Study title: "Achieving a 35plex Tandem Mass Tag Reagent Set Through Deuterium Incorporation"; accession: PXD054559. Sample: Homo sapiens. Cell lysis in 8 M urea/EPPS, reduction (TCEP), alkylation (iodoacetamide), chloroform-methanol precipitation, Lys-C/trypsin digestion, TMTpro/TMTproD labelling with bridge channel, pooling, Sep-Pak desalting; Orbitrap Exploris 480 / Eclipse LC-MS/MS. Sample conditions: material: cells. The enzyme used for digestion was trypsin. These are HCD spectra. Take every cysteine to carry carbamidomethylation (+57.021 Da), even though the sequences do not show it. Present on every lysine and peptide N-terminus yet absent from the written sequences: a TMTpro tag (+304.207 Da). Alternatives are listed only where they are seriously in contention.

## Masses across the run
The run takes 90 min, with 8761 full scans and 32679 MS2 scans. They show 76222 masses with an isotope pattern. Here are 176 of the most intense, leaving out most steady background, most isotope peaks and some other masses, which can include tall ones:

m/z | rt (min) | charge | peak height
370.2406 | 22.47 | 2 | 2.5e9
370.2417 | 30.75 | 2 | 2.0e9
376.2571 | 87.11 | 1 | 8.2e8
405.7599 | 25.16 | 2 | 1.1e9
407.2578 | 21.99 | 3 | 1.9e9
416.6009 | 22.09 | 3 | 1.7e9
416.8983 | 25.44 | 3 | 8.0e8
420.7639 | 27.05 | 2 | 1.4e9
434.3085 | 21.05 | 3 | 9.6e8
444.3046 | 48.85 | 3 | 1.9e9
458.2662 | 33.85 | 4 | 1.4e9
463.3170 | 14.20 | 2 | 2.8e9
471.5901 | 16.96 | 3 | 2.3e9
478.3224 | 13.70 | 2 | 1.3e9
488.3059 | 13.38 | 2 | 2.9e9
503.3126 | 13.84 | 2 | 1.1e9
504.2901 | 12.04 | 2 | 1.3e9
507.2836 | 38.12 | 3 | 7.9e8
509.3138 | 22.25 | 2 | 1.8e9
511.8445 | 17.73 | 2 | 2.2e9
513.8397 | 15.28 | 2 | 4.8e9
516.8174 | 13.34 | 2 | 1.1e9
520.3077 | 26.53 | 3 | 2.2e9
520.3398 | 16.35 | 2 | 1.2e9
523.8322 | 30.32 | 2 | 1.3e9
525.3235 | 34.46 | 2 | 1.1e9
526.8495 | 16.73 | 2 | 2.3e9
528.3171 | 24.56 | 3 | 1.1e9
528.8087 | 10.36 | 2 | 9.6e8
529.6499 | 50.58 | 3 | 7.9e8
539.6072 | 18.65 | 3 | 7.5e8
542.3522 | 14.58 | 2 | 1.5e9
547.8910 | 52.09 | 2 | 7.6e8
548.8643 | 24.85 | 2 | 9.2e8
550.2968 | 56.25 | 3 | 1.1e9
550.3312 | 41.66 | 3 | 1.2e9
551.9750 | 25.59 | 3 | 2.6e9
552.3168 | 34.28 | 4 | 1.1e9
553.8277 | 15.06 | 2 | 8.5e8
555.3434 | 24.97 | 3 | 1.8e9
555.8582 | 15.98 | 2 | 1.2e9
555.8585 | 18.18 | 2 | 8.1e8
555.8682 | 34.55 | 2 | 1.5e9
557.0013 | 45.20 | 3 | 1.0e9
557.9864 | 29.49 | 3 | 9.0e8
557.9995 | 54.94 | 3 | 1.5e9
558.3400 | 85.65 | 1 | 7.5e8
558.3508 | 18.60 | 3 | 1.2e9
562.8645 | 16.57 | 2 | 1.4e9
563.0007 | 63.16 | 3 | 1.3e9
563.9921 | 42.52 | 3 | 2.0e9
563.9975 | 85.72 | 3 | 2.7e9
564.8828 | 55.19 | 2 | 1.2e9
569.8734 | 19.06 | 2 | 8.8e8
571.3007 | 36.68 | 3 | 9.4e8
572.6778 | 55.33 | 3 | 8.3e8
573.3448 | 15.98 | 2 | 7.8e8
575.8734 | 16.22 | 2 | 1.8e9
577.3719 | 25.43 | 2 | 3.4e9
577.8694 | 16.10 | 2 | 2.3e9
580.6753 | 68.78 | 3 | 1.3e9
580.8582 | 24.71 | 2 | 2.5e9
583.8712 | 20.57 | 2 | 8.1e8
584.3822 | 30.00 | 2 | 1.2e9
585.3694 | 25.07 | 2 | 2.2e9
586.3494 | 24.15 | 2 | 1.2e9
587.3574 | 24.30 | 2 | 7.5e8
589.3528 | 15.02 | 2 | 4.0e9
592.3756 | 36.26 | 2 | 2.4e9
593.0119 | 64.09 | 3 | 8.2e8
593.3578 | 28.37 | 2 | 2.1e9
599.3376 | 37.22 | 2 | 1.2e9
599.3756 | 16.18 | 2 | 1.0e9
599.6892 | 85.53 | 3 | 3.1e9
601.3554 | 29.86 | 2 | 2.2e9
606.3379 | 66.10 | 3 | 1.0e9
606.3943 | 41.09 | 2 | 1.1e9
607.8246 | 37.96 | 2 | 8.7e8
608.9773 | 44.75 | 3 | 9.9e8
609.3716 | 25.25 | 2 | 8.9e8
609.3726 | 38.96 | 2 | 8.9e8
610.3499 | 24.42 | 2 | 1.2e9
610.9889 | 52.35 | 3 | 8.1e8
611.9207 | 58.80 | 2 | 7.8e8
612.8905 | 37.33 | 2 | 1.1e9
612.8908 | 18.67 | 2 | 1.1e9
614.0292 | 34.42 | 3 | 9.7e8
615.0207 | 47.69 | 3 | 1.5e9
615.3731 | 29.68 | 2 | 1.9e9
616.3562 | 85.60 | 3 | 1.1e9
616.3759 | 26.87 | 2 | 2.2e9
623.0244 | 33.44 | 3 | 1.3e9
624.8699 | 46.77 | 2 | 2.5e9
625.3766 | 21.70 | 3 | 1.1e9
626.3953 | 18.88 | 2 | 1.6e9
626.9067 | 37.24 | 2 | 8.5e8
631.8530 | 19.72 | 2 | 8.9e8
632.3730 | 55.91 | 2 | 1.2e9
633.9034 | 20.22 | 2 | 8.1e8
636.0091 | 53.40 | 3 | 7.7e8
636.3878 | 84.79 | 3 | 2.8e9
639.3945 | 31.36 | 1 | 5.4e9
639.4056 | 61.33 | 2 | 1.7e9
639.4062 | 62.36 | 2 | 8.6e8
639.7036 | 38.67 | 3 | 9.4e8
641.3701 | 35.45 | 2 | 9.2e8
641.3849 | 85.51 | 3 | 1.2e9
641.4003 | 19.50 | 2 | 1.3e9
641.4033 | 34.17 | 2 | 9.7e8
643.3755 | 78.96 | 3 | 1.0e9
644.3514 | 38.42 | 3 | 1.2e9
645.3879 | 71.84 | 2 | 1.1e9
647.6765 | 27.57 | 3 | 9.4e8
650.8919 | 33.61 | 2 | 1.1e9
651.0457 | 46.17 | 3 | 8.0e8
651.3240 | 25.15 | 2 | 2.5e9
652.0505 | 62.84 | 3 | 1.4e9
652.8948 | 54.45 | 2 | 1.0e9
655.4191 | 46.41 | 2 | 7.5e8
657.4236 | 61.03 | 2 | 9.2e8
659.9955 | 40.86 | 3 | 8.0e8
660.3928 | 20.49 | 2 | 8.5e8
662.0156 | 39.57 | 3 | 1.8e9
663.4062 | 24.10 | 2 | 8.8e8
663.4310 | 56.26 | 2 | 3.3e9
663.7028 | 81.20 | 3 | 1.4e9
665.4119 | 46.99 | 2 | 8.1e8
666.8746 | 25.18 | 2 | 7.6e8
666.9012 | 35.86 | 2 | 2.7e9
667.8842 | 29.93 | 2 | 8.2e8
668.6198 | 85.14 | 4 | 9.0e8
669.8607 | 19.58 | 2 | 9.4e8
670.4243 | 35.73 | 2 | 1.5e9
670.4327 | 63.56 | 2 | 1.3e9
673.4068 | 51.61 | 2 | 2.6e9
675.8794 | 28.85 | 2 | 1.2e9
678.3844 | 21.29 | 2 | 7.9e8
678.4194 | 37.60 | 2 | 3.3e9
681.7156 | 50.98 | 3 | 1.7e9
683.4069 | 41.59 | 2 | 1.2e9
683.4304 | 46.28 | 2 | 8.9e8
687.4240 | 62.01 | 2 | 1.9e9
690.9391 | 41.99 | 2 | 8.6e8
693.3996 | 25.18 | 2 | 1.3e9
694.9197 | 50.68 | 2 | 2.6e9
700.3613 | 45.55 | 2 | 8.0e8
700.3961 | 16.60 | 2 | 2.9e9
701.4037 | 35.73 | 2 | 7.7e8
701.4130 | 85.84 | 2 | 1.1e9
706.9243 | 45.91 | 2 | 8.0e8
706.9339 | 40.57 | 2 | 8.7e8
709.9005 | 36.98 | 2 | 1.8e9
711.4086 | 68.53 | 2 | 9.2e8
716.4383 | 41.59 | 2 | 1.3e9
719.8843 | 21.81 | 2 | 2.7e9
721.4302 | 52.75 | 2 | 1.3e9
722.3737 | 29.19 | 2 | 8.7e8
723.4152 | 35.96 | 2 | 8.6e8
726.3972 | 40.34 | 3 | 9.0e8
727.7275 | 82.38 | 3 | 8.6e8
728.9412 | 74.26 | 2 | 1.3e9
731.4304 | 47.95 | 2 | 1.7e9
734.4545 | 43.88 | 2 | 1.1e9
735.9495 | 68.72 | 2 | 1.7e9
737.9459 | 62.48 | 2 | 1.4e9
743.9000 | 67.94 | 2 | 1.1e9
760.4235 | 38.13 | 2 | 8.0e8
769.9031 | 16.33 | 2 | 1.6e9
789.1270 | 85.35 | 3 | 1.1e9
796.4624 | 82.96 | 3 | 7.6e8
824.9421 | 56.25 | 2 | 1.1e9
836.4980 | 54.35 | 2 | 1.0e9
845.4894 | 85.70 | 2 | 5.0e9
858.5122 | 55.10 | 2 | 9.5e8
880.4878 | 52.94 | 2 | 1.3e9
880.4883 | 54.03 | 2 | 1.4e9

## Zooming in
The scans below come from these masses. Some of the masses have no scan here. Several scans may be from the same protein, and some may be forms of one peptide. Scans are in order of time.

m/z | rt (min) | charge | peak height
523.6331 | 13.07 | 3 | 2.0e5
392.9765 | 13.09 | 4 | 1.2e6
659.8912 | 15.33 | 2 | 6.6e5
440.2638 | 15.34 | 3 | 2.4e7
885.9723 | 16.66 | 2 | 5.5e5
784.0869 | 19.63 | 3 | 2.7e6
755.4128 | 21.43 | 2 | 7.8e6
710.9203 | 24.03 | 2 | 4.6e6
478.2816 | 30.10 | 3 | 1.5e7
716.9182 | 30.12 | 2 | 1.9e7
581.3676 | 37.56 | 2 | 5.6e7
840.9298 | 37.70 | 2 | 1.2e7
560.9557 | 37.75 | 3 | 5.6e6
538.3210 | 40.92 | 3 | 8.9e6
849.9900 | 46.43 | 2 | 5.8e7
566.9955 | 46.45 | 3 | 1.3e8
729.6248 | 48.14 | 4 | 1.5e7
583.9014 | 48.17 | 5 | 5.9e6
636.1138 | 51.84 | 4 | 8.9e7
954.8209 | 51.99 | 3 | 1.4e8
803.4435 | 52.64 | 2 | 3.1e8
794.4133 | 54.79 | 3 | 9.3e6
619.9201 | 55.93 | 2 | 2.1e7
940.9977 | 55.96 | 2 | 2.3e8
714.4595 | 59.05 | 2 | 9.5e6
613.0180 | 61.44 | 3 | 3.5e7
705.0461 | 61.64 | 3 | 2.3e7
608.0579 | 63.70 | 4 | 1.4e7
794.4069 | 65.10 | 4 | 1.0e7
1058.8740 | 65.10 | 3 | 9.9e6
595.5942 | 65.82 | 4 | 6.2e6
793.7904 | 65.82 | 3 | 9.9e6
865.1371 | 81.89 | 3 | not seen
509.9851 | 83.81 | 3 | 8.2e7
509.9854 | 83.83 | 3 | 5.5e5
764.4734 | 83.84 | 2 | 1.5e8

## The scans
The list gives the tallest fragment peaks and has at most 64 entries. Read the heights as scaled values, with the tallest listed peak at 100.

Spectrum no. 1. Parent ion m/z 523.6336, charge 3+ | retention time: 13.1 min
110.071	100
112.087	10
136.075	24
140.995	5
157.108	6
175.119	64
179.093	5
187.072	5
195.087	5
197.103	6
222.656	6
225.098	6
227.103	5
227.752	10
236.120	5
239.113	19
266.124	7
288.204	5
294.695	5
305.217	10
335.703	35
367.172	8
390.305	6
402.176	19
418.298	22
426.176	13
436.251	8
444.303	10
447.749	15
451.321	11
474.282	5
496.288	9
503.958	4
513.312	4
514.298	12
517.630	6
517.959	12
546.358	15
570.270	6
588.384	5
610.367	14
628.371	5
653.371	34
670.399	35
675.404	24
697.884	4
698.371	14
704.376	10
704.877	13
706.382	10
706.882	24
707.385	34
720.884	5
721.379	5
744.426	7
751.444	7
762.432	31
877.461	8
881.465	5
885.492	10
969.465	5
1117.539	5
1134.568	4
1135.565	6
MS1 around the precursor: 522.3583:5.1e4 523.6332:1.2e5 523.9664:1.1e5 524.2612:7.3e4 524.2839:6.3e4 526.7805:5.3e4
Hits:
#1 IQESHPELRR | secure, 99%
Assignments: 110.071 immonium H, 175.119 y1, 670.399 y5, 335.703 y5^2, 653.371 y5-NH3, 762.432 b4, 675.404 b3, 418.298 b1, 546.358 b2, 447.749 y7^2, 517.959 precursor-NH3^3, 305.217 tag ion, 112.087 immonium R-NH3, 444.303 y3, 496.288 PELR internal, 877.461 y7-NH3, 744.426 b4-H2O, 517.630 precursor-H2O^3, 157.108 y1-H2O, 225.098 SH internal, 197.103 SH-CO internal, 1135.565 y9-NH3 isotope, 222.656 y3^2, 390.305 a1, 227.103 PE internal, 697.884 b9^2, 1134.568 y9-NH3

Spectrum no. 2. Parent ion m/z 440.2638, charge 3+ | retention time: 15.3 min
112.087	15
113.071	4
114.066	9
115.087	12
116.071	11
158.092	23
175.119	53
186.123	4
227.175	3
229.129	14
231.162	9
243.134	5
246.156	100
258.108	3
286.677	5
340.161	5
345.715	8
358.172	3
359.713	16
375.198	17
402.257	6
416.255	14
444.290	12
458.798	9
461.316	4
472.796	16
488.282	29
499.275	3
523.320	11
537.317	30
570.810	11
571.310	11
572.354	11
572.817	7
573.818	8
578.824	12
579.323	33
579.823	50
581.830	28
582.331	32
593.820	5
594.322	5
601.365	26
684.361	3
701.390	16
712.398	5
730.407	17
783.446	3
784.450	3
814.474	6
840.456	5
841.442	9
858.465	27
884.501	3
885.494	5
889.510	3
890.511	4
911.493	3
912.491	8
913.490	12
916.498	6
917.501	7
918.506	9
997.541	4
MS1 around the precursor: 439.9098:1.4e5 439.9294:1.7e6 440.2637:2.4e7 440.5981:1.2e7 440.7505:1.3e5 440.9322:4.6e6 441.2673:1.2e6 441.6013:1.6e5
Hits:
#1 RQELLEAR | secure, 99%
Assignments: 246.156 y2, 175.119 y1, 537.317 b6^2, 488.282 y4, 858.465 y7, 601.365 y5, 158.092 y1-NH3, 730.407 y6, 375.198 y3, 359.713 b3^2, 472.796 b5^2, 701.390 b3-NH3, 112.087 immonium R-NH3, 229.129 y2-NH3, 416.255 b4^2, 231.162 b1^2, 841.442 y7-NH3, 814.474 b4-NH3, 712.398 y6-H2O, 286.677 b2-NH3^2, 840.456 y7-H2O, 243.134 EL internal, 461.316 b1, 258.108 QE internal, 358.172 y3-NH3, 227.175 LL internal

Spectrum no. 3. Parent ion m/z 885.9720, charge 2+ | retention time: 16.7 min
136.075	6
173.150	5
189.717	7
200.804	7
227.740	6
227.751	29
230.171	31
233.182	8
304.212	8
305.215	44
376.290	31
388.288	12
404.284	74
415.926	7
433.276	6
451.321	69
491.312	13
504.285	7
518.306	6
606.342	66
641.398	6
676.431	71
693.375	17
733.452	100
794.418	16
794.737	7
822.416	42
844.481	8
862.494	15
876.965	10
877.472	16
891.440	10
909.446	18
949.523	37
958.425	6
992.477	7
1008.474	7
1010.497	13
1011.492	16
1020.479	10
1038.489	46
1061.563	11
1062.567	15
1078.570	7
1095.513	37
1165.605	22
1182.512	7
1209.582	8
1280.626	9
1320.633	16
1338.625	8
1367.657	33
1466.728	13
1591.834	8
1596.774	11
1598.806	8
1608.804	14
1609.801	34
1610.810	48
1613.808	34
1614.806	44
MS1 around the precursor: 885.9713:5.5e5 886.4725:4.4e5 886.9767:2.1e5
Hits:
#1 VSDSESEGPQK | secure, 99%
Assignments: 733.452 y4, 404.284 b1, 676.431 y3, 451.321 y1, 606.342 b3, 1038.489 b7, 305.215 tag ion, 822.416 b5, 1095.513 b8, 949.523 y6, 1367.657 y10, 376.290 a1, 1165.605 y8, 909.446 b6, 693.375 b4, 1320.633 b10, 794.418 a5, 877.472 precursor-H2O^2 isotope, 862.494 y5, 491.312 b2, 1010.497 a7, 891.440 b6-H2O, 1020.479 b7-H2O, 876.965 precursor-H2O^2, 1280.626 y9, 844.481 y5-H2O, 1078.570 y7

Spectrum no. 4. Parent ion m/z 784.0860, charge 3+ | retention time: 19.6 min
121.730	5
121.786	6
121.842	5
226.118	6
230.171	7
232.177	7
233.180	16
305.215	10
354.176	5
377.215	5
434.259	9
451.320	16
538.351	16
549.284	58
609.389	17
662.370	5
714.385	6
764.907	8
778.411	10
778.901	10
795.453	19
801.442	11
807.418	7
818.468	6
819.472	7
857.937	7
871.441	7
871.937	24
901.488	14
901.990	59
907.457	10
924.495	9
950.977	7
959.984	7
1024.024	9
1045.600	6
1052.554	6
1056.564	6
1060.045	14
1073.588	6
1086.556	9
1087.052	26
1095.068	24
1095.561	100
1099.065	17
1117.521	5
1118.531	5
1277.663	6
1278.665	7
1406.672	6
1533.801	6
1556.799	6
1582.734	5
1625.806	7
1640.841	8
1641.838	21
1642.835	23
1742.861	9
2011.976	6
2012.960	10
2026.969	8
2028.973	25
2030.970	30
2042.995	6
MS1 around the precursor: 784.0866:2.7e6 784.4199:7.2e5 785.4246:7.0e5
Hits:
#1 EDLRPSAPQQEGEASK | secure, 99%
Assignments: 549.284 b2, 795.453 y5, 609.389 y3, 451.320 y1, 538.351 y2, 901.488 y14^2, 801.442 b4-NH3, 778.411 b11^2, 305.215 tag ion, 924.495 y6, 434.259 b1, 1278.665 y9 isotope, 871.441 b13^2, 1277.663 y9, 1073.588 b7, 1056.564 b7-NH3, 818.468 b4, 1052.554 y7, 1045.600 a7, 662.370 b3, 354.176 PQQ internal

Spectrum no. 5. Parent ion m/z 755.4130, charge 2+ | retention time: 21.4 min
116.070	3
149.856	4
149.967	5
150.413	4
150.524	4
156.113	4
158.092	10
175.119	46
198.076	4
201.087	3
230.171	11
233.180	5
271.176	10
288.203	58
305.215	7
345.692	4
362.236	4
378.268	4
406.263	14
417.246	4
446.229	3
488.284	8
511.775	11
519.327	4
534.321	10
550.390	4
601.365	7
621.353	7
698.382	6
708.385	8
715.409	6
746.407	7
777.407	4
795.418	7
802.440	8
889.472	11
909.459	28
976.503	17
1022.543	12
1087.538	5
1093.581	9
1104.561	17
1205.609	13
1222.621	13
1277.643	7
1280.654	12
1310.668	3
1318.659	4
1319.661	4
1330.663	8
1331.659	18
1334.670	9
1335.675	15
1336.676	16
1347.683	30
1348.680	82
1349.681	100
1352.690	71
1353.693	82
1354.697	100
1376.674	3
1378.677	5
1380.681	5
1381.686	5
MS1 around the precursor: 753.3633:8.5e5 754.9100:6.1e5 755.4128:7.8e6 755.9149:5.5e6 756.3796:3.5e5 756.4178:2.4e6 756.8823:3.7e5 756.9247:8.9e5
Hits:
#1 TQSSSNLAELR | secure, 99%
Assignments: 288.203 y2, 175.119 y1, 909.459 b6, 1104.561 y10, 976.503 y9, 406.263 b1, 1222.621 b9, 1022.543 b7, 889.472 y8, 271.176 y2-NH3, 534.321 b2, 158.092 y1-NH3, 1093.581 b8, 708.385 b4, 802.440 y7, 488.284 y4, 795.418 b5, 621.353 b3, 601.365 y5, 305.215 tag ion, 746.407 precursor-H2O^2, 715.409 y6, 698.382 y6-NH3, 1087.538 y10-NH3, 777.407 b5-H2O, 417.246 y3, 378.268 a1

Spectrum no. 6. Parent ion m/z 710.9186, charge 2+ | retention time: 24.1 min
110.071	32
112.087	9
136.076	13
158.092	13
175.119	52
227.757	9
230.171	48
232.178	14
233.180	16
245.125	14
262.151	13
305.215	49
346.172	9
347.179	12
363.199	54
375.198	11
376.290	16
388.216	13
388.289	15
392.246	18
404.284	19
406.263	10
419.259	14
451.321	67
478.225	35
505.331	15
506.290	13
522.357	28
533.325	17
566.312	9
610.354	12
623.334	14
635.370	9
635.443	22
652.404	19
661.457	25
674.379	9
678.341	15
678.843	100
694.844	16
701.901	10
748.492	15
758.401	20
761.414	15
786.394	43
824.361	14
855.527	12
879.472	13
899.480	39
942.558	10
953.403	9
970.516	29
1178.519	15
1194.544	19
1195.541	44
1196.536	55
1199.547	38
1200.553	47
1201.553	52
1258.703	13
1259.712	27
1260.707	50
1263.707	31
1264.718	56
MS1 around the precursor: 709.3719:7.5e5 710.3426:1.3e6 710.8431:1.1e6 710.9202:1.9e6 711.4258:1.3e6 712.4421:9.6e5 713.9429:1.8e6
Hits:
#1 SSSGYLAK | secure, 99%
Assignments: 451.321 y1, 305.215 tag ion, 786.394 b5, 899.480 b6, 970.516 b7, 522.357 y2, 635.443 y3, 758.401 a5, 392.246 b1, 505.331 y2-NH3, 623.334 b4, 136.076 immonium Y, 506.290 y7-H2O^2, 855.527 y5, 942.558 y6, 566.312 b3

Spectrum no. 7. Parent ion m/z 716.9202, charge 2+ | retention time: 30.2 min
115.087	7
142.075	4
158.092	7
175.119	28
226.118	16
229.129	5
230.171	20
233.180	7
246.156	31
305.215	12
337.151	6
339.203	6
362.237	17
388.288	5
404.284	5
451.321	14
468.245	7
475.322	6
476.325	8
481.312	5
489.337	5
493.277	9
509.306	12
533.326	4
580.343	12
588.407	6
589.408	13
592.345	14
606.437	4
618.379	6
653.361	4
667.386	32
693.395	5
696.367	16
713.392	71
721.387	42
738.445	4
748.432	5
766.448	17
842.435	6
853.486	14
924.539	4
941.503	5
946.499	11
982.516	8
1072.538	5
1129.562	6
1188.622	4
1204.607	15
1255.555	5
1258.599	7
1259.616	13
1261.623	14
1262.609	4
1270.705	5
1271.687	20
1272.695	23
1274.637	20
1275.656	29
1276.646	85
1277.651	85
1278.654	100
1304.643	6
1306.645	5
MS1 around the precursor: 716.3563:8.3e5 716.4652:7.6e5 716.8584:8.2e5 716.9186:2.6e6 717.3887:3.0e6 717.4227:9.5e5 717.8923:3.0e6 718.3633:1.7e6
Hits:
#1 GFASVSEK | probable, 90%
Assignments: 667.386 b4, 362.237 b1, 766.448 b5, 451.321 y1, 853.486 b6, 509.306 b2, 580.343 b3, 305.215 tag ion, 982.516 b7, 748.432 b5-H2O, 481.312 a2, 738.445 a5, 924.539 y6

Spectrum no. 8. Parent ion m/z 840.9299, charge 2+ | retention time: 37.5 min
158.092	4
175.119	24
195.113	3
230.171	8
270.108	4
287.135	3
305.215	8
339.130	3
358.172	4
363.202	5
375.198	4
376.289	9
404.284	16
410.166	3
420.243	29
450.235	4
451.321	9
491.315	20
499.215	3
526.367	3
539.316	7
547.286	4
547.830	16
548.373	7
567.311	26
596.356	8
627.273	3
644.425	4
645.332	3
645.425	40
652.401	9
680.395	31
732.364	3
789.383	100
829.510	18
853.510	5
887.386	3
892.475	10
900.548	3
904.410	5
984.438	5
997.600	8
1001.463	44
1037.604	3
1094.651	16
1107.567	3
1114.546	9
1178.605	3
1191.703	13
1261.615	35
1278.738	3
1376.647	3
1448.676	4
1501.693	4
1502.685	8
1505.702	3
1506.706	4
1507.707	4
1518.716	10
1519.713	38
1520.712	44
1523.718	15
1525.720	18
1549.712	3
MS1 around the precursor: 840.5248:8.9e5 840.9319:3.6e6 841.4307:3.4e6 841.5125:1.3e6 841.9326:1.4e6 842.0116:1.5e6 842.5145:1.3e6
Hits:
#1 DFLPDGSAAQAER | secure, 99%
Assignments: 789.383 y8, 1001.463 y10, 1261.615 y12, 680.395 b3, 420.243 b1, 567.311 b2, 175.119 y1, 892.475 b5, 652.401 a3, 1114.546 y11, 305.215 tag ion, 539.316 a2, 984.438 y10-NH3, 904.410 y9, 358.172 y3-NH3, 375.198 y3, 270.108 PDG internal, 158.092 y1-NH3, 499.215 PDGSAA internal, 1178.605 b9, 287.135 y2-NH3, 887.386 y9-NH3, 732.364 y7, 645.332 y6, 1107.567 b8
Probable co-eluting peptide: VSPPPAPSPPK, 2+, precursor 841.51. Ions: 451.321 y1, 491.315 b2, 548.373 y2, 645.425 y3, 829.510 y5, 853.510 b6, 900.548 y6, 997.600 y7, 1094.651 y8, 1191.703 y9, 1278.738 y10

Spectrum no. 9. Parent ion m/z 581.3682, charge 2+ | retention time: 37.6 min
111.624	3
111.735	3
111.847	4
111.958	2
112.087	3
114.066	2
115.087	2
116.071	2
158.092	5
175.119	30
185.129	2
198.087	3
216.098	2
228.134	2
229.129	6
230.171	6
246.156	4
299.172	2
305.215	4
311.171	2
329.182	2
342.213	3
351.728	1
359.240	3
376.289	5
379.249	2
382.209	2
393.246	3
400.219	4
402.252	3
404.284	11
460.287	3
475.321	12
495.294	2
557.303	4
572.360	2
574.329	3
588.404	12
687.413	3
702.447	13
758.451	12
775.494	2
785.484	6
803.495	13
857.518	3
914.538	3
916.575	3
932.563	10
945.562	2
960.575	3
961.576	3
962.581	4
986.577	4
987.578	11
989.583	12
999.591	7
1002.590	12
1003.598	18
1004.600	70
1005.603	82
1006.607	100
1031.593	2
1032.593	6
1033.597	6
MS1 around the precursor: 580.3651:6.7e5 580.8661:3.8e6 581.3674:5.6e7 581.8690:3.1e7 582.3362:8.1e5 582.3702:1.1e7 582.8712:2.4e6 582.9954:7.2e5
Hits:
#1 VALNTLAR | secure, 99%
Assignments: 175.119 y1, 803.495 b5, 702.447 b4, 758.451 y7, 588.404 b3, 475.321 b2, 404.284 b1, 229.129 y2-NH3, 785.484 b5-H2O, 158.092 y1-NH3, 376.289 a1, 305.215 tag ion, 557.303 y5-NH3, 246.156 y2, 400.219 ALNT internal, 359.240 y3, 574.329 y5, 687.413 y6, 460.287 y4, 112.087 immonium R-NH3, 916.575 b6, 342.213 y3-NH3, 329.182 LNT internal, 775.494 a5, 572.360 precursor-H2O^2, 299.172 ALN internal, 311.171 LNT-H2O internal

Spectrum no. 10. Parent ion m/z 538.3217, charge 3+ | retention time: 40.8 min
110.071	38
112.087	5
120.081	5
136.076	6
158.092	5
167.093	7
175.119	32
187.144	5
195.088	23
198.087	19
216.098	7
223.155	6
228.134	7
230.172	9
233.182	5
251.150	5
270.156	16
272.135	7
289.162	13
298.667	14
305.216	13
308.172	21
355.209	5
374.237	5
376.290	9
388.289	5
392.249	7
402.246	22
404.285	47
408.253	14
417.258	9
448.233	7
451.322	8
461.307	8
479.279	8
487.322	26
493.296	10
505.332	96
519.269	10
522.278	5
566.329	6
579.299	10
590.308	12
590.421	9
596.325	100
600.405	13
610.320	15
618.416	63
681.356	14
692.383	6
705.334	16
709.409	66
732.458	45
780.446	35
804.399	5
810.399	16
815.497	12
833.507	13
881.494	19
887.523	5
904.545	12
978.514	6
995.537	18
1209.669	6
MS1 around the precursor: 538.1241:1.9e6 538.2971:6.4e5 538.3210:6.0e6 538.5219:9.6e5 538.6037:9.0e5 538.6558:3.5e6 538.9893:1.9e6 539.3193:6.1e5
Hits:
#1 VTINTAIGHINR | secure, 99%
Assignments: 596.325 y5, 505.332 b2, 709.409 y6, 618.416 b3, 404.285 b1, 732.458 b4, 110.071 immonium H, 780.446 y7, 175.119 y1, 487.322 b2-H2O, 195.088 GH internal, 402.246 y3, 308.172 IGH internal, 198.087 NT-H2O internal, 881.494 y8, 995.537 y9, 270.156 y4^2, 298.667 y5^2, 305.216 tag ion, 600.405 b3-H2O, 289.162 y2, 833.507 b5, 904.545 b6, 815.497 b5-H2O, 579.299 y5-NH3, 590.421 a3, 376.290 a1, 216.098 NT internal, 167.093 GH-CO internal, 228.134 IN internal, 272.135 y2-NH3, 692.383 y6-NH3, 978.514 y9-NH3, 1209.669 y11, 223.155 HI-CO internal, 522.278 y4-NH3, 158.092 y1-NH3, 251.150 HI internal, 887.523 b6-NH3, 355.209 y6^2, 112.087 immonium R-NH3

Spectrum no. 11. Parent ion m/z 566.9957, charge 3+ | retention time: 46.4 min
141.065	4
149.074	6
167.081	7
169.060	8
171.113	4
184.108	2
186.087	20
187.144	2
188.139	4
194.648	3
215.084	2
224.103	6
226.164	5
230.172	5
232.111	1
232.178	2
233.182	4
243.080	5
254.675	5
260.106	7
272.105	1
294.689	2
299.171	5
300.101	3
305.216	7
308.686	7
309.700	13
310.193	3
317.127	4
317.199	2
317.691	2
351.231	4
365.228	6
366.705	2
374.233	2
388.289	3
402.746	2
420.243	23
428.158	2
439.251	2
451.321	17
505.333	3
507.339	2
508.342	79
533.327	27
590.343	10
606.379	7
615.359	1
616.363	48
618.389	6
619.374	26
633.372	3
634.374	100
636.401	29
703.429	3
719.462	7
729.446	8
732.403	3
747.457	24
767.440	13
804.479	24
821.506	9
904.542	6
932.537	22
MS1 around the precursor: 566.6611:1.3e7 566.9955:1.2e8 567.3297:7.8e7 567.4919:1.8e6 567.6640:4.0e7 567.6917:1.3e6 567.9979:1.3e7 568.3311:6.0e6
Hits:
#1 DLTIGQMQGK | secure, 99%
Assignments: 634.374 b3, 508.342 y2, 616.363 b3-H2O, 636.401 y3, 533.327 b2, 619.374 y3-NH3, 804.479 b5, 747.457 b4, 420.243 b1, 932.537 b6, 186.087 GQ internal, 451.321 y1, 767.440 y4, 729.446 b4-H2O, 260.106 QM internal, 305.216 tag ion, 606.379 a3, 719.462 a4, 904.542 a6, 618.389 y3-H2O, 254.675 y2^2, 226.164 y1^2, 299.171 IGQ internal, 171.113 IG internal, 317.127 GQM internal, 310.193 y3-NH3^2, 505.333 a2, 232.111 QM-CO internal

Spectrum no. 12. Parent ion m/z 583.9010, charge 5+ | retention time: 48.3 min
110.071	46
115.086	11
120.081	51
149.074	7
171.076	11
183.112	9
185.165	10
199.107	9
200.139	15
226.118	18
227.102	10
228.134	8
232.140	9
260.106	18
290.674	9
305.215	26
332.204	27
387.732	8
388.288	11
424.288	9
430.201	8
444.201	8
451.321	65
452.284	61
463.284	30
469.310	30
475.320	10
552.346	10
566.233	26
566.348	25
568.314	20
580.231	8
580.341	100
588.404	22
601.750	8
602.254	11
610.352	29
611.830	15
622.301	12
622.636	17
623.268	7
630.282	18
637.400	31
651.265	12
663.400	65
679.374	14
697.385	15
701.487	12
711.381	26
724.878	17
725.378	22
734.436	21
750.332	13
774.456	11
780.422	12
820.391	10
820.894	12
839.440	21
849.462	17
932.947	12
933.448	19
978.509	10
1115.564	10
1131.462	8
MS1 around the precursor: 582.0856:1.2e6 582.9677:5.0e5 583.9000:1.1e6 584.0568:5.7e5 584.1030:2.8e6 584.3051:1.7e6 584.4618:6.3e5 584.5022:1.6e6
Hits:
#1 FQMQVLPQCGHAVHEDAPDK | secure, 99%
Assignments: 580.341 b2, 663.400 y3, 451.321 y1, 452.284 b1, 120.081 immonium F, 110.071 immonium H, 332.204 y3^2, 305.215 tag ion, 711.381 b3, 566.348 y2, 734.436 y4, 839.440 b4, 933.448 y14^2 isotope, 226.118 PQ internal, 260.106 QM internal, 849.462 y5, 622.636 y14^3 isotope, 200.139 QV-CO internal, 820.894 y12^2 isotope, 622.301 y14^3, 651.265 PQCGHA internal, 932.947 y14^2, 820.391 y12^2, 552.346 a2, 978.509 y6, 1115.564 y7, 424.288 a1, 228.134 QV internal, 580.231 PQCGH internal

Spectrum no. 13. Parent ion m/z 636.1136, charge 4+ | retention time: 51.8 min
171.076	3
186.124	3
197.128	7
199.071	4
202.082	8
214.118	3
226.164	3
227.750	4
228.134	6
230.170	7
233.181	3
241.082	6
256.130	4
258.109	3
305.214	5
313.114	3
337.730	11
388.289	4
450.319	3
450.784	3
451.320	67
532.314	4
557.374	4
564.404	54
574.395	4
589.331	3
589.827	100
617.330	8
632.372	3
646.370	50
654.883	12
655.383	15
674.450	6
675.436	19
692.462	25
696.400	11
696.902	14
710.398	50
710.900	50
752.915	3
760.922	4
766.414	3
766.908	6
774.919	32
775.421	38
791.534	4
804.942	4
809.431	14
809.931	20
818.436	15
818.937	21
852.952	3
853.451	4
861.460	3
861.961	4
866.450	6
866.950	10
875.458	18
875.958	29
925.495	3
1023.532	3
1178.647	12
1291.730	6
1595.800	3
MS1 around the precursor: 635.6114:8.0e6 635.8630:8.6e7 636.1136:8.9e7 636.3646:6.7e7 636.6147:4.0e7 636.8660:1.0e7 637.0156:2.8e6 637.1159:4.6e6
Hits:
#1 LRPQTYDLQESNVQLK via the M+1 peak | probable, 95%
Assignments: 589.827 b7^2, 451.320 y1, 564.404 y2, 646.370 b8^2, 710.900 b9^2 isotope, 710.398 b9^2, 775.421 b10^2 isotope, 774.919 b10^2, 875.958 b12^2 isotope, 692.462 y3, 818.937 b11^2 isotope, 809.931 b11-NH3^2, 675.436 y3-NH3, 875.458 b12^2, 818.436 b11^2, 809.431 b11-H2O^2, 1178.647 b7, 866.950 b12-NH3^2, 202.082 SN internal, 866.450 b12-H2O^2, 1291.730 b8, 674.450 y3-H2O, 228.134 VQ internal, 305.214 tag ion, 532.314 b6^2, 791.534 y4, 557.374 b2-NH3, 574.395 b2, 450.784 b5^2, 258.109 QE internal, 186.124 NV-CO internal, 214.118 NV internal, 226.164 y1^2, 766.414 b10-NH3^2

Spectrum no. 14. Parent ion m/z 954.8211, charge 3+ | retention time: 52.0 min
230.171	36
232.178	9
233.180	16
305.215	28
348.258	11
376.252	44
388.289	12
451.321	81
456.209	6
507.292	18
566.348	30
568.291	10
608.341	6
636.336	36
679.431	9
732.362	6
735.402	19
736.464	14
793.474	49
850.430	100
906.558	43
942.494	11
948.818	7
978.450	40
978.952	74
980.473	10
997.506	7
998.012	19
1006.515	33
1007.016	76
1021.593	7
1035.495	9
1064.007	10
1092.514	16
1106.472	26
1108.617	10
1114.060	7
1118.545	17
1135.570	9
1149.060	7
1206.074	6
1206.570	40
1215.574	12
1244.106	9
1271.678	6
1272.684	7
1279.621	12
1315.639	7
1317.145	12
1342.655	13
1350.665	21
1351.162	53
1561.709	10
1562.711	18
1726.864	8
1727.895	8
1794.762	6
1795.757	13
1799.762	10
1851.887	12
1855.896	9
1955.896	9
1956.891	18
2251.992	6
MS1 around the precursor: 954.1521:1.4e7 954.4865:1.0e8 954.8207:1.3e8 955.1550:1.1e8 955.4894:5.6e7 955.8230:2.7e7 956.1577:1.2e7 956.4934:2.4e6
Hits: no reliable match

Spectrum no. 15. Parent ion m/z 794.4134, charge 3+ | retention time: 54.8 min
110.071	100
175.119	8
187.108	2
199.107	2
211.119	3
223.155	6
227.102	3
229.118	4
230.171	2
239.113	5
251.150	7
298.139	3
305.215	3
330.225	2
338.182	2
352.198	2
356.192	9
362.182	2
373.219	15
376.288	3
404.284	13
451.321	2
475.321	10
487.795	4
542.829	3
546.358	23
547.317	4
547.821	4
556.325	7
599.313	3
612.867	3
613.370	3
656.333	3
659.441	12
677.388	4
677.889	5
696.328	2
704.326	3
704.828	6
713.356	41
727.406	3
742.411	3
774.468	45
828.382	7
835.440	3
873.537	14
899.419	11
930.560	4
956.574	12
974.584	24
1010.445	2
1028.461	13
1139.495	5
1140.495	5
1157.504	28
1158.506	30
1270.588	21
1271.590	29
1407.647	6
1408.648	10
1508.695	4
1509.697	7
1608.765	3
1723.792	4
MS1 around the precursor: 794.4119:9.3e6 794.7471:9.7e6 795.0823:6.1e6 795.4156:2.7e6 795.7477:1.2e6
Hits:
#1 VAAIDVTHLEEADGGPEPTR | secure, 99%
Assignments: 110.071 immonium H, 774.468 b5, 713.356 y7, 1158.506 y11 isotope, 1271.590 y12 isotope, 1157.504 y11, 974.584 b7, 546.358 b3, 1270.588 y12, 373.219 y3, 873.537 b6, 404.284 b1, 1028.461 y10, 659.441 b4, 956.574 b7-H2O, 899.419 y9, 475.321 b2, 356.192 y3-NH3, 175.119 y1, 828.382 y8, 556.325 b8^2, 251.150 HL internal, 223.155 HL-CO internal, 1407.647 y13, 677.889 b10^2 isotope, 1140.495 y11-H2O isotope, 239.113 TH internal, 1139.495 y11-H2O, 547.821 b8-H2O^2 isotope, 677.388 b10^2, 1508.695 y14, 547.317 b8-H2O^2, 229.118 ID internal, 656.333 y6, 613.370 b9^2 isotope, 599.313 y5, 704.326 y13^2, 376.288 a1, 211.119 TH-CO internal, 305.215 tag ion, 612.867 b9^2, 227.102 PE internal, 1010.445 y10-H2O, 352.198 THL internal, 338.182 VTH internal, 696.328 y7-NH3, 199.107 PT internal

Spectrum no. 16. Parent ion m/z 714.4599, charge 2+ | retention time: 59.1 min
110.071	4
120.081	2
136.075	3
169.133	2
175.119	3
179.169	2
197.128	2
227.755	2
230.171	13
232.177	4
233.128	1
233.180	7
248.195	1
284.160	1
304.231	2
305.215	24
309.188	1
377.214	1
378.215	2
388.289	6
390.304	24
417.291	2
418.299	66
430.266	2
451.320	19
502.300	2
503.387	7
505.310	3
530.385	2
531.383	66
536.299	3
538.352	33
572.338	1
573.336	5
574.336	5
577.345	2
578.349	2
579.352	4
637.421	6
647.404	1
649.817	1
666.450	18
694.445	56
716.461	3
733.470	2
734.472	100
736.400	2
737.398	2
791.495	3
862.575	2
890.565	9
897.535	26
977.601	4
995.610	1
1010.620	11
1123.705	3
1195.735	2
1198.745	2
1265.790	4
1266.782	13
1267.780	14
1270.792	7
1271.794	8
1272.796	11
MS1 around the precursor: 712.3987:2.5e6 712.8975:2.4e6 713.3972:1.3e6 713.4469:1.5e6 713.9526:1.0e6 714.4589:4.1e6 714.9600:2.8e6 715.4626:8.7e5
Hits:
#1 LLYPVSK | secure, 99%
Assignments: 734.472 y4, 531.383 b2, 418.299 b1, 694.445 b3, 538.352 y2, 897.535 y5, 390.304 a1, 305.215 tag ion, 451.320 y1, 666.450 a3, 1010.620 y6, 890.565 b5, 503.387 a2, 637.421 y3, 977.601 b6, 136.075 immonium Y, 716.461 y4-H2O, 791.495 b4, 862.575 a5, 169.133 PV-CO internal, 197.128 PV internal, 284.160 PVS internal

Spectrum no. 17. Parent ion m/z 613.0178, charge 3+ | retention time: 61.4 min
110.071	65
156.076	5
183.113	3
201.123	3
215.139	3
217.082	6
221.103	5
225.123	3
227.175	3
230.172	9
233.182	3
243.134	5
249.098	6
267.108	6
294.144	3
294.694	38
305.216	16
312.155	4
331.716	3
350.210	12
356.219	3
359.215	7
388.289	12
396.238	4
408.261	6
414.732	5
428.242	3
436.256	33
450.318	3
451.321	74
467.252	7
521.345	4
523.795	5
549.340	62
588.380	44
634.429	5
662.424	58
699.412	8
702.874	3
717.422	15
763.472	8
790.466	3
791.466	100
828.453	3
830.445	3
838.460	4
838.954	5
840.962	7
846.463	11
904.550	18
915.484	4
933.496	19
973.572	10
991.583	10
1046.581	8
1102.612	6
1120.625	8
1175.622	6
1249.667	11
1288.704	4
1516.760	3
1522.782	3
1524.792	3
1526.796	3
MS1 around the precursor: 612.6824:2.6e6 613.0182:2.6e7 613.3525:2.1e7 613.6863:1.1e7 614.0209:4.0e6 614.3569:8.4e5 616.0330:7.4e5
Hits:
#1 MLLELSEEHK | secure, 99%
Assignments: 791.466 b4, 451.321 y1, 110.071 immonium H, 549.340 b2, 662.424 b3, 588.380 y2, 294.694 y2^2, 436.256 b1, 933.496 y5, 904.550 b5, 305.216 tag ion, 717.422 y3, 350.210 y3-H2O^2, 846.463 y4, 1249.667 b8, 973.572 b6-H2O, 991.583 b6, 763.472 a4, 1120.625 b7, 699.412 y3-H2O, 1046.581 y6, 359.215 y3^2, 467.252 y5^2, 1102.612 b7-H2O, 1175.622 y7, 217.082 SE internal, 408.261 a1, 249.098 EH-H2O internal, 267.108 EH internal, 243.134 LE internal, 414.732 y4-H2O^2, 634.429 a3, 523.795 y6^2, 1288.704 y8, 521.345 a2, 915.484 y5-H2O, 828.453 y4-H2O, 356.219 LLE internal, 215.139 LE-CO internal, 225.123 LE-H2O internal, 227.175 LL internal, 201.123 LS internal, 183.113 LS-H2O internal

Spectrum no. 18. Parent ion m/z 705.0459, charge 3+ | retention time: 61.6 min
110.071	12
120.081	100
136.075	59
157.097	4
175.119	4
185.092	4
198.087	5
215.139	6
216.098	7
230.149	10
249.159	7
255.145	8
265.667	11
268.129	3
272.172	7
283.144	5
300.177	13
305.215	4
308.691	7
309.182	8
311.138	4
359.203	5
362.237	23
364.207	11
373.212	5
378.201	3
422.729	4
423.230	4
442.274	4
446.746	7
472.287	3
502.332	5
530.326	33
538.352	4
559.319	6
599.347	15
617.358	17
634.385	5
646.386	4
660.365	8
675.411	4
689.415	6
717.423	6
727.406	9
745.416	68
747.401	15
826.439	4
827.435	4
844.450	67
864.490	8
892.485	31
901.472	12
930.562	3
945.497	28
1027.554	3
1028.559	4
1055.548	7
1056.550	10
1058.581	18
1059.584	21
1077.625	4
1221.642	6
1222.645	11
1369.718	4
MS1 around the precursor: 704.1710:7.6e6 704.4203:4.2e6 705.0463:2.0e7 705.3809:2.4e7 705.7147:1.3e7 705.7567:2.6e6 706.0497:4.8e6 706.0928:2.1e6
Hits:
#1 GPASQFYITPSTSLSPR | secure, 99%
Assignments: 120.081 immonium F, 745.416 b5, 844.450 y8, 136.075 immonium Y, 530.326 b3, 892.485 b6, 945.497 y9, 362.237 b1, 1059.584 y10 isotope, 1058.581 y10, 617.358 b4, 747.401 y7, 599.347 b4-H2O, 1056.550 b7 isotope, 727.406 b5-H2O, 255.145 y2-NH3, 864.490 a6, 660.365 y6, 1055.548 b7, 272.172 y2, 216.098 SQ internal, 559.319 y5, 717.423 a5, 1221.642 y11, 215.139 IT internal, 283.144 FY-CO internal, 198.087 SQ-H2O internal, 502.332 a3, 359.203 y3, 185.092 PS internal, 1028.559 a7 isotope, 305.215 tag ion, 175.119 y1, 423.230 y8^2 isotope, 311.138 FY internal, 827.435 y8-H2O isotope, 422.729 y8^2, 157.097 PS-CO internal, 826.439 y8-H2O, 472.287 y4, 1027.554 a7, 378.201 YIT internal

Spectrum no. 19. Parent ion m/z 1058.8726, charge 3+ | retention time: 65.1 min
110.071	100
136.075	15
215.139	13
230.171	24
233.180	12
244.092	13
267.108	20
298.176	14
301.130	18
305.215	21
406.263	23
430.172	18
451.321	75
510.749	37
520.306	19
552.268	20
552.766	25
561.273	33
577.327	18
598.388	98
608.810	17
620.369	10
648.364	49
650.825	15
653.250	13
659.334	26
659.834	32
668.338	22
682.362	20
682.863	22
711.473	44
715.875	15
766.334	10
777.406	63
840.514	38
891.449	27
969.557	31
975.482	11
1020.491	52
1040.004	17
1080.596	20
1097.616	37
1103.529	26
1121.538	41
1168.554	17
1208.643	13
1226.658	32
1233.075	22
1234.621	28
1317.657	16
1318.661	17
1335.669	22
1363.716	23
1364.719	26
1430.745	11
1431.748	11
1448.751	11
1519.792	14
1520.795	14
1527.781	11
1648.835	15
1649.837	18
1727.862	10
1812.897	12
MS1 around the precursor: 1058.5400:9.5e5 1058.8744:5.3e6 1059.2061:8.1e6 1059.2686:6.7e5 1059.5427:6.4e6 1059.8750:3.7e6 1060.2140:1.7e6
Hits:
#1 TNGAENETLTLAEYHEQEEIFK | secure, 99%
Assignments: 110.071 immonium H, 598.388 y2, 451.321 y1, 777.406 b5, 1020.491 b7, 648.364 b4, 711.473 y3, 1121.538 b8, 840.514 y4, 1097.616 y6, 1226.658 y7, 969.557 y5, 1234.621 b9, 891.449 b6, 1103.529 b17^2, 1364.719 y8 isotope, 1363.716 y8, 406.263 b1, 1335.669 b10, 682.863 y8^2 isotope, 305.215 tag ion, 267.108 HE internal, 1080.596 y6-NH3, 682.362 y8^2, 520.306 b2, 301.130 YH internal, 430.172 EYH internal, 1649.837 b13 isotope, 577.327 b3, 1318.661 b10-H2O isotope, 1317.657 b10-H2O, 136.075 immonium Y, 1648.835 b13, 1520.795 b12 isotope, 1519.792 b12, 215.139 TL internal, 244.092 EN internal, 1208.643 y7-H2O, 1431.748 b11-H2O isotope, 1448.751 b11, 1430.745 b11-H2O, 620.369 a4

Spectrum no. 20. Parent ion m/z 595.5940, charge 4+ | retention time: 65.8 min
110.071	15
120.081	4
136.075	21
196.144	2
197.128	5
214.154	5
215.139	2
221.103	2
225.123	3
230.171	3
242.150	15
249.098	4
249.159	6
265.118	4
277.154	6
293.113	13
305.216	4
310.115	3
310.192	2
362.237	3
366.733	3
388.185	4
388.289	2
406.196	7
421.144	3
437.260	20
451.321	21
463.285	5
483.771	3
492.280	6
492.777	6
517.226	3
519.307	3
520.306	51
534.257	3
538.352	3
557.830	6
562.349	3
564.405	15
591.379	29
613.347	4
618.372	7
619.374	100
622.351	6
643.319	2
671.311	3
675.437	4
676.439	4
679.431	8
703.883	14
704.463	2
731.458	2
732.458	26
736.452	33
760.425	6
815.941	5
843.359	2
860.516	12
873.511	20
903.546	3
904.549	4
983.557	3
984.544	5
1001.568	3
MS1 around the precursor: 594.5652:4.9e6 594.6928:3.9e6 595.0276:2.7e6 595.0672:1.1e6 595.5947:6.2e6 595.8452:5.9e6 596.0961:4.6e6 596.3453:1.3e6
Hits:
#1 GTGVIQLYEIQHGDLK | secure, 99%
Assignments: 619.374 b4, 520.306 b3, 736.452 y4, 591.379 a4, 732.458 b5, 136.075 immonium Y, 451.321 y1, 873.511 y5, 437.260 y5^2, 110.071 immonium H, 242.150 IQ internal, 564.405 y2, 703.883 y9^2, 293.113 YE internal, 860.516 b6, 679.431 y3, 406.196 LYE internal, 557.830 y7^2, 492.777 y6-NH3^2, 760.425 y10^2, 249.159 LY-CO internal, 492.280 y6-H2O^2, 622.351 y8^2, 277.154 LY internal, 815.941 y11-NH3^2, 463.285 b2, 984.544 y6-NH3, 214.154 IQ-CO internal, 265.118 YE-CO internal, 305.216 tag ion, 388.185 LYE-H2O internal, 613.347 y8-H2O^2, 1001.568 y6, 310.115 HGD internal, 534.257 QLYE internal, 362.237 b1, 983.557 y6-H2O, 704.463 a5

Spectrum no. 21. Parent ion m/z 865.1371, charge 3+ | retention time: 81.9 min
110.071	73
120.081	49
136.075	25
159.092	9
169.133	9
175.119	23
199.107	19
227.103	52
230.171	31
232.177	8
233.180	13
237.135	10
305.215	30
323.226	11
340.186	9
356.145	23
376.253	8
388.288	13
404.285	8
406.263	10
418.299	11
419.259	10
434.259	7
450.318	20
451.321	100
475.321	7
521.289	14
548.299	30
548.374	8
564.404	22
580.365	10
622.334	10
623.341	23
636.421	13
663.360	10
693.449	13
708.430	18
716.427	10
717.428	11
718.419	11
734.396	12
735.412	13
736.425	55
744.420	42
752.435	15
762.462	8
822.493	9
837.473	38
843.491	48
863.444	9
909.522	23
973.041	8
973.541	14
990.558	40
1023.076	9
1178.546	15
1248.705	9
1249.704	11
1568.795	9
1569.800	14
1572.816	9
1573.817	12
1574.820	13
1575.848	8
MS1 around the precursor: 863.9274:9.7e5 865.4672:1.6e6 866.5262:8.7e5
Hits:
#1 NEPVVFPEEPEISEELK | secure, 99%
Assignments: 451.321 y1, 120.081 immonium F, 843.491 b5, 744.420 b4, 990.558 b6, 548.299 b2, 305.215 tag ion, 356.145 PEE internal, 909.522 y5, 564.404 y2, 973.541 b6-NH3, 693.449 y3, 1249.704 y8 isotope, 419.259 b1, 716.427 a4, 822.493 y4, 1248.705 y8, 340.186 PEI internal

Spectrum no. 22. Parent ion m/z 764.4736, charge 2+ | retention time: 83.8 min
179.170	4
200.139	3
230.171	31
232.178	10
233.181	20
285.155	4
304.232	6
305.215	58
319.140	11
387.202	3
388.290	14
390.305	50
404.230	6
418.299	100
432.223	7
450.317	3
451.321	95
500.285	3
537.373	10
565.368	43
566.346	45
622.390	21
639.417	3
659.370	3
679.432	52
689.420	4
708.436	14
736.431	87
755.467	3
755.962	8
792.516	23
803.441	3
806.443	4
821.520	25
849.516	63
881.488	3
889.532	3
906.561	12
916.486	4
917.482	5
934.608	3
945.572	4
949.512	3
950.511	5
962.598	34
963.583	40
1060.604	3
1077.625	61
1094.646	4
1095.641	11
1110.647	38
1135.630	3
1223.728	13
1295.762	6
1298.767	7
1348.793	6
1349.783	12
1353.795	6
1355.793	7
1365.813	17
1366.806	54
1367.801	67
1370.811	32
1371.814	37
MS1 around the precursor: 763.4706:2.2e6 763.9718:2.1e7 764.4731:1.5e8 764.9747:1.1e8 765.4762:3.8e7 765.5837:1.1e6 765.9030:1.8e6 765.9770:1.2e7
Hits:
#1 LFGNILDK | secure, 99%
Assignments: 418.299 b1, 451.321 y1, 736.431 b4, 849.516 b5, 1077.625 b7, 305.215 tag ion, 679.432 y3, 390.305 a1, 566.346 y2, 565.368 b2, 963.583 y6, 1110.647 y7, 962.598 b6, 821.520 a5, 792.516 y4, 622.390 b3, 708.436 a4, 906.561 y5, 319.140 FGN internal, 537.373 a2, 755.962 precursor-NH3^2, 432.223 FGNI internal, 945.572 b6-NH3, 285.155 GNI internal, 1060.604 b7-NH3, 934.608 a6, 889.532 y5-NH3, 755.467 precursor-H2O^2

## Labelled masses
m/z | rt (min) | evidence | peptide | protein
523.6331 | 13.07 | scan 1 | IQESHPELRR | SFXN1
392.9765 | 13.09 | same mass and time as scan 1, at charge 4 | IQESHPELRR | SFXN1
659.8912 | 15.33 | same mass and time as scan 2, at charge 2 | RQELLEAR | TLK2 (or a close relative)
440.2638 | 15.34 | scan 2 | RQELLEAR | TLK2 (or a close relative)
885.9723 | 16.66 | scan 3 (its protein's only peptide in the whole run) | VSDSESEGPQK | IWS1 (rests on one peptide)
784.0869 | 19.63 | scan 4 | EDLRPSAPQQEGEASK | SNCG
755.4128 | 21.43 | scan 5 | TQSSSNLAELR | PIK3R1
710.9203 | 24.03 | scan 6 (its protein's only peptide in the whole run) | SSSGYLAK | ZFYVE9 (rests on one peptide)
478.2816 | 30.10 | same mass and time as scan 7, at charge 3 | GFASVSEK | DNAAF10
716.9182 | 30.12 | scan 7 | GFASVSEK | DNAAF10
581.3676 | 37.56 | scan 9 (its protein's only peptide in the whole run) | VALNTLAR | QPRT (rests on one peptide)
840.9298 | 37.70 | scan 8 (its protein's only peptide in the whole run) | DFLPDGSAAQAER | TSEN54 (rests on one peptide)
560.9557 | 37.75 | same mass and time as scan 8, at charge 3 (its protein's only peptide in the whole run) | DFLPDGSAAQAER | TSEN54 (rests on one peptide)
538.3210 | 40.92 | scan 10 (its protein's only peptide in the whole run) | VTINTAIGHINR | DICER1 (rests on one peptide)
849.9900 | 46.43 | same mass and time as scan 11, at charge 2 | DLTIGQMQGK | PPME1
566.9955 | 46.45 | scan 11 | DLTIGQMQGK | PPME1
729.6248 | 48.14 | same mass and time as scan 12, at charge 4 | FQMQVLPQCGHAVHEDAPDK | PPME1
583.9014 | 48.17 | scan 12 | FQMQVLPQCGHAVHEDAPDK | PPME1
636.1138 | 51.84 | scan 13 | LRPQTYDLQESNVQLK via the M+1 peak | SEPTIN8
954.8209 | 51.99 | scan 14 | unassigned | -
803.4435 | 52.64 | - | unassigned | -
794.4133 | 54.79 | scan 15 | VAAIDVTHLEEADGGPEPTR | CAMKK1
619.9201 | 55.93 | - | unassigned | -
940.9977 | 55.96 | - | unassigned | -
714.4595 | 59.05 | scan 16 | LLYPVSK | PIK3R1 (or a close relative)
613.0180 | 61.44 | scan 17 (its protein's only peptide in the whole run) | MLLELSEEHK | COMMD2 (rests on one peptide)
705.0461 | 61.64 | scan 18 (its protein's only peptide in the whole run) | GPASQFYITPSTSLSPR | YLPM1 (rests on one peptide)
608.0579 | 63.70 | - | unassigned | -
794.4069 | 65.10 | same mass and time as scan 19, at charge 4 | TNGAENETLTLAEYHEQEEIFK | TLK2 (or a close relative)
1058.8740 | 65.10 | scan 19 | TNGAENETLTLAEYHEQEEIFK | TLK2 (or a close relative)
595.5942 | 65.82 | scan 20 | GTGVIQLYEIQHGDLK | DNAAF10
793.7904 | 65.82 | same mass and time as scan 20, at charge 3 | GTGVIQLYEIQHGDLK | DNAAF10
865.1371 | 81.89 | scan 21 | NEPVVFPEEPEISEELK | CAMKK1
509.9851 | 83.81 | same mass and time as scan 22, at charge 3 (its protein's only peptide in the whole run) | LFGNILDK | DNMT1 (rests on one peptide)
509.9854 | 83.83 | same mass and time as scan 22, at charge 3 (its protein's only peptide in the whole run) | LFGNILDK | DNMT1 (rests on one peptide)
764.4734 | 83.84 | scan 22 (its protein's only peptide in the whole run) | LFGNILDK | DNMT1 (rests on one peptide)

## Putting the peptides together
- Scans 2 and 19: 2 peptides of Isoform 2 of Serine/threonine-protein kinase tousled-like 2 (TLK2, Q86UE8-2). These scans cover residues 12-19 and 367-388 of its 750 residues. Each could also come from a close relative.
- Scans 5 and 16: 2 peptides of Phosphatidylinositol 3-kinase regulatory subunit alpha (PIK3R1, P27986). These scans cover residues 152-162 and 424-430 of its 724 residues. 1 of the peptides could also come from a close relative.
- Scans 7 and 20: 2 peptides of Dynein axonemal assembly factor 10 (DNAAF10, Q96MX6). These scans cover residues 42-57 and 249-256 of its 357 residues.
- Scans 11 and 12: 2 peptides of Protein phosphatase methylesterase 1 (PPME1, Q9Y570). These scans cover residues 329-358 of its 386 residues.
- Scans 15 and 21: 2 peptides of Calcium/calmodulin-dependent protein kinase kinase 1 (CAMKK1, Q8N5S9). These scans cover residues 20-39 and 367-383 of its 505 residues.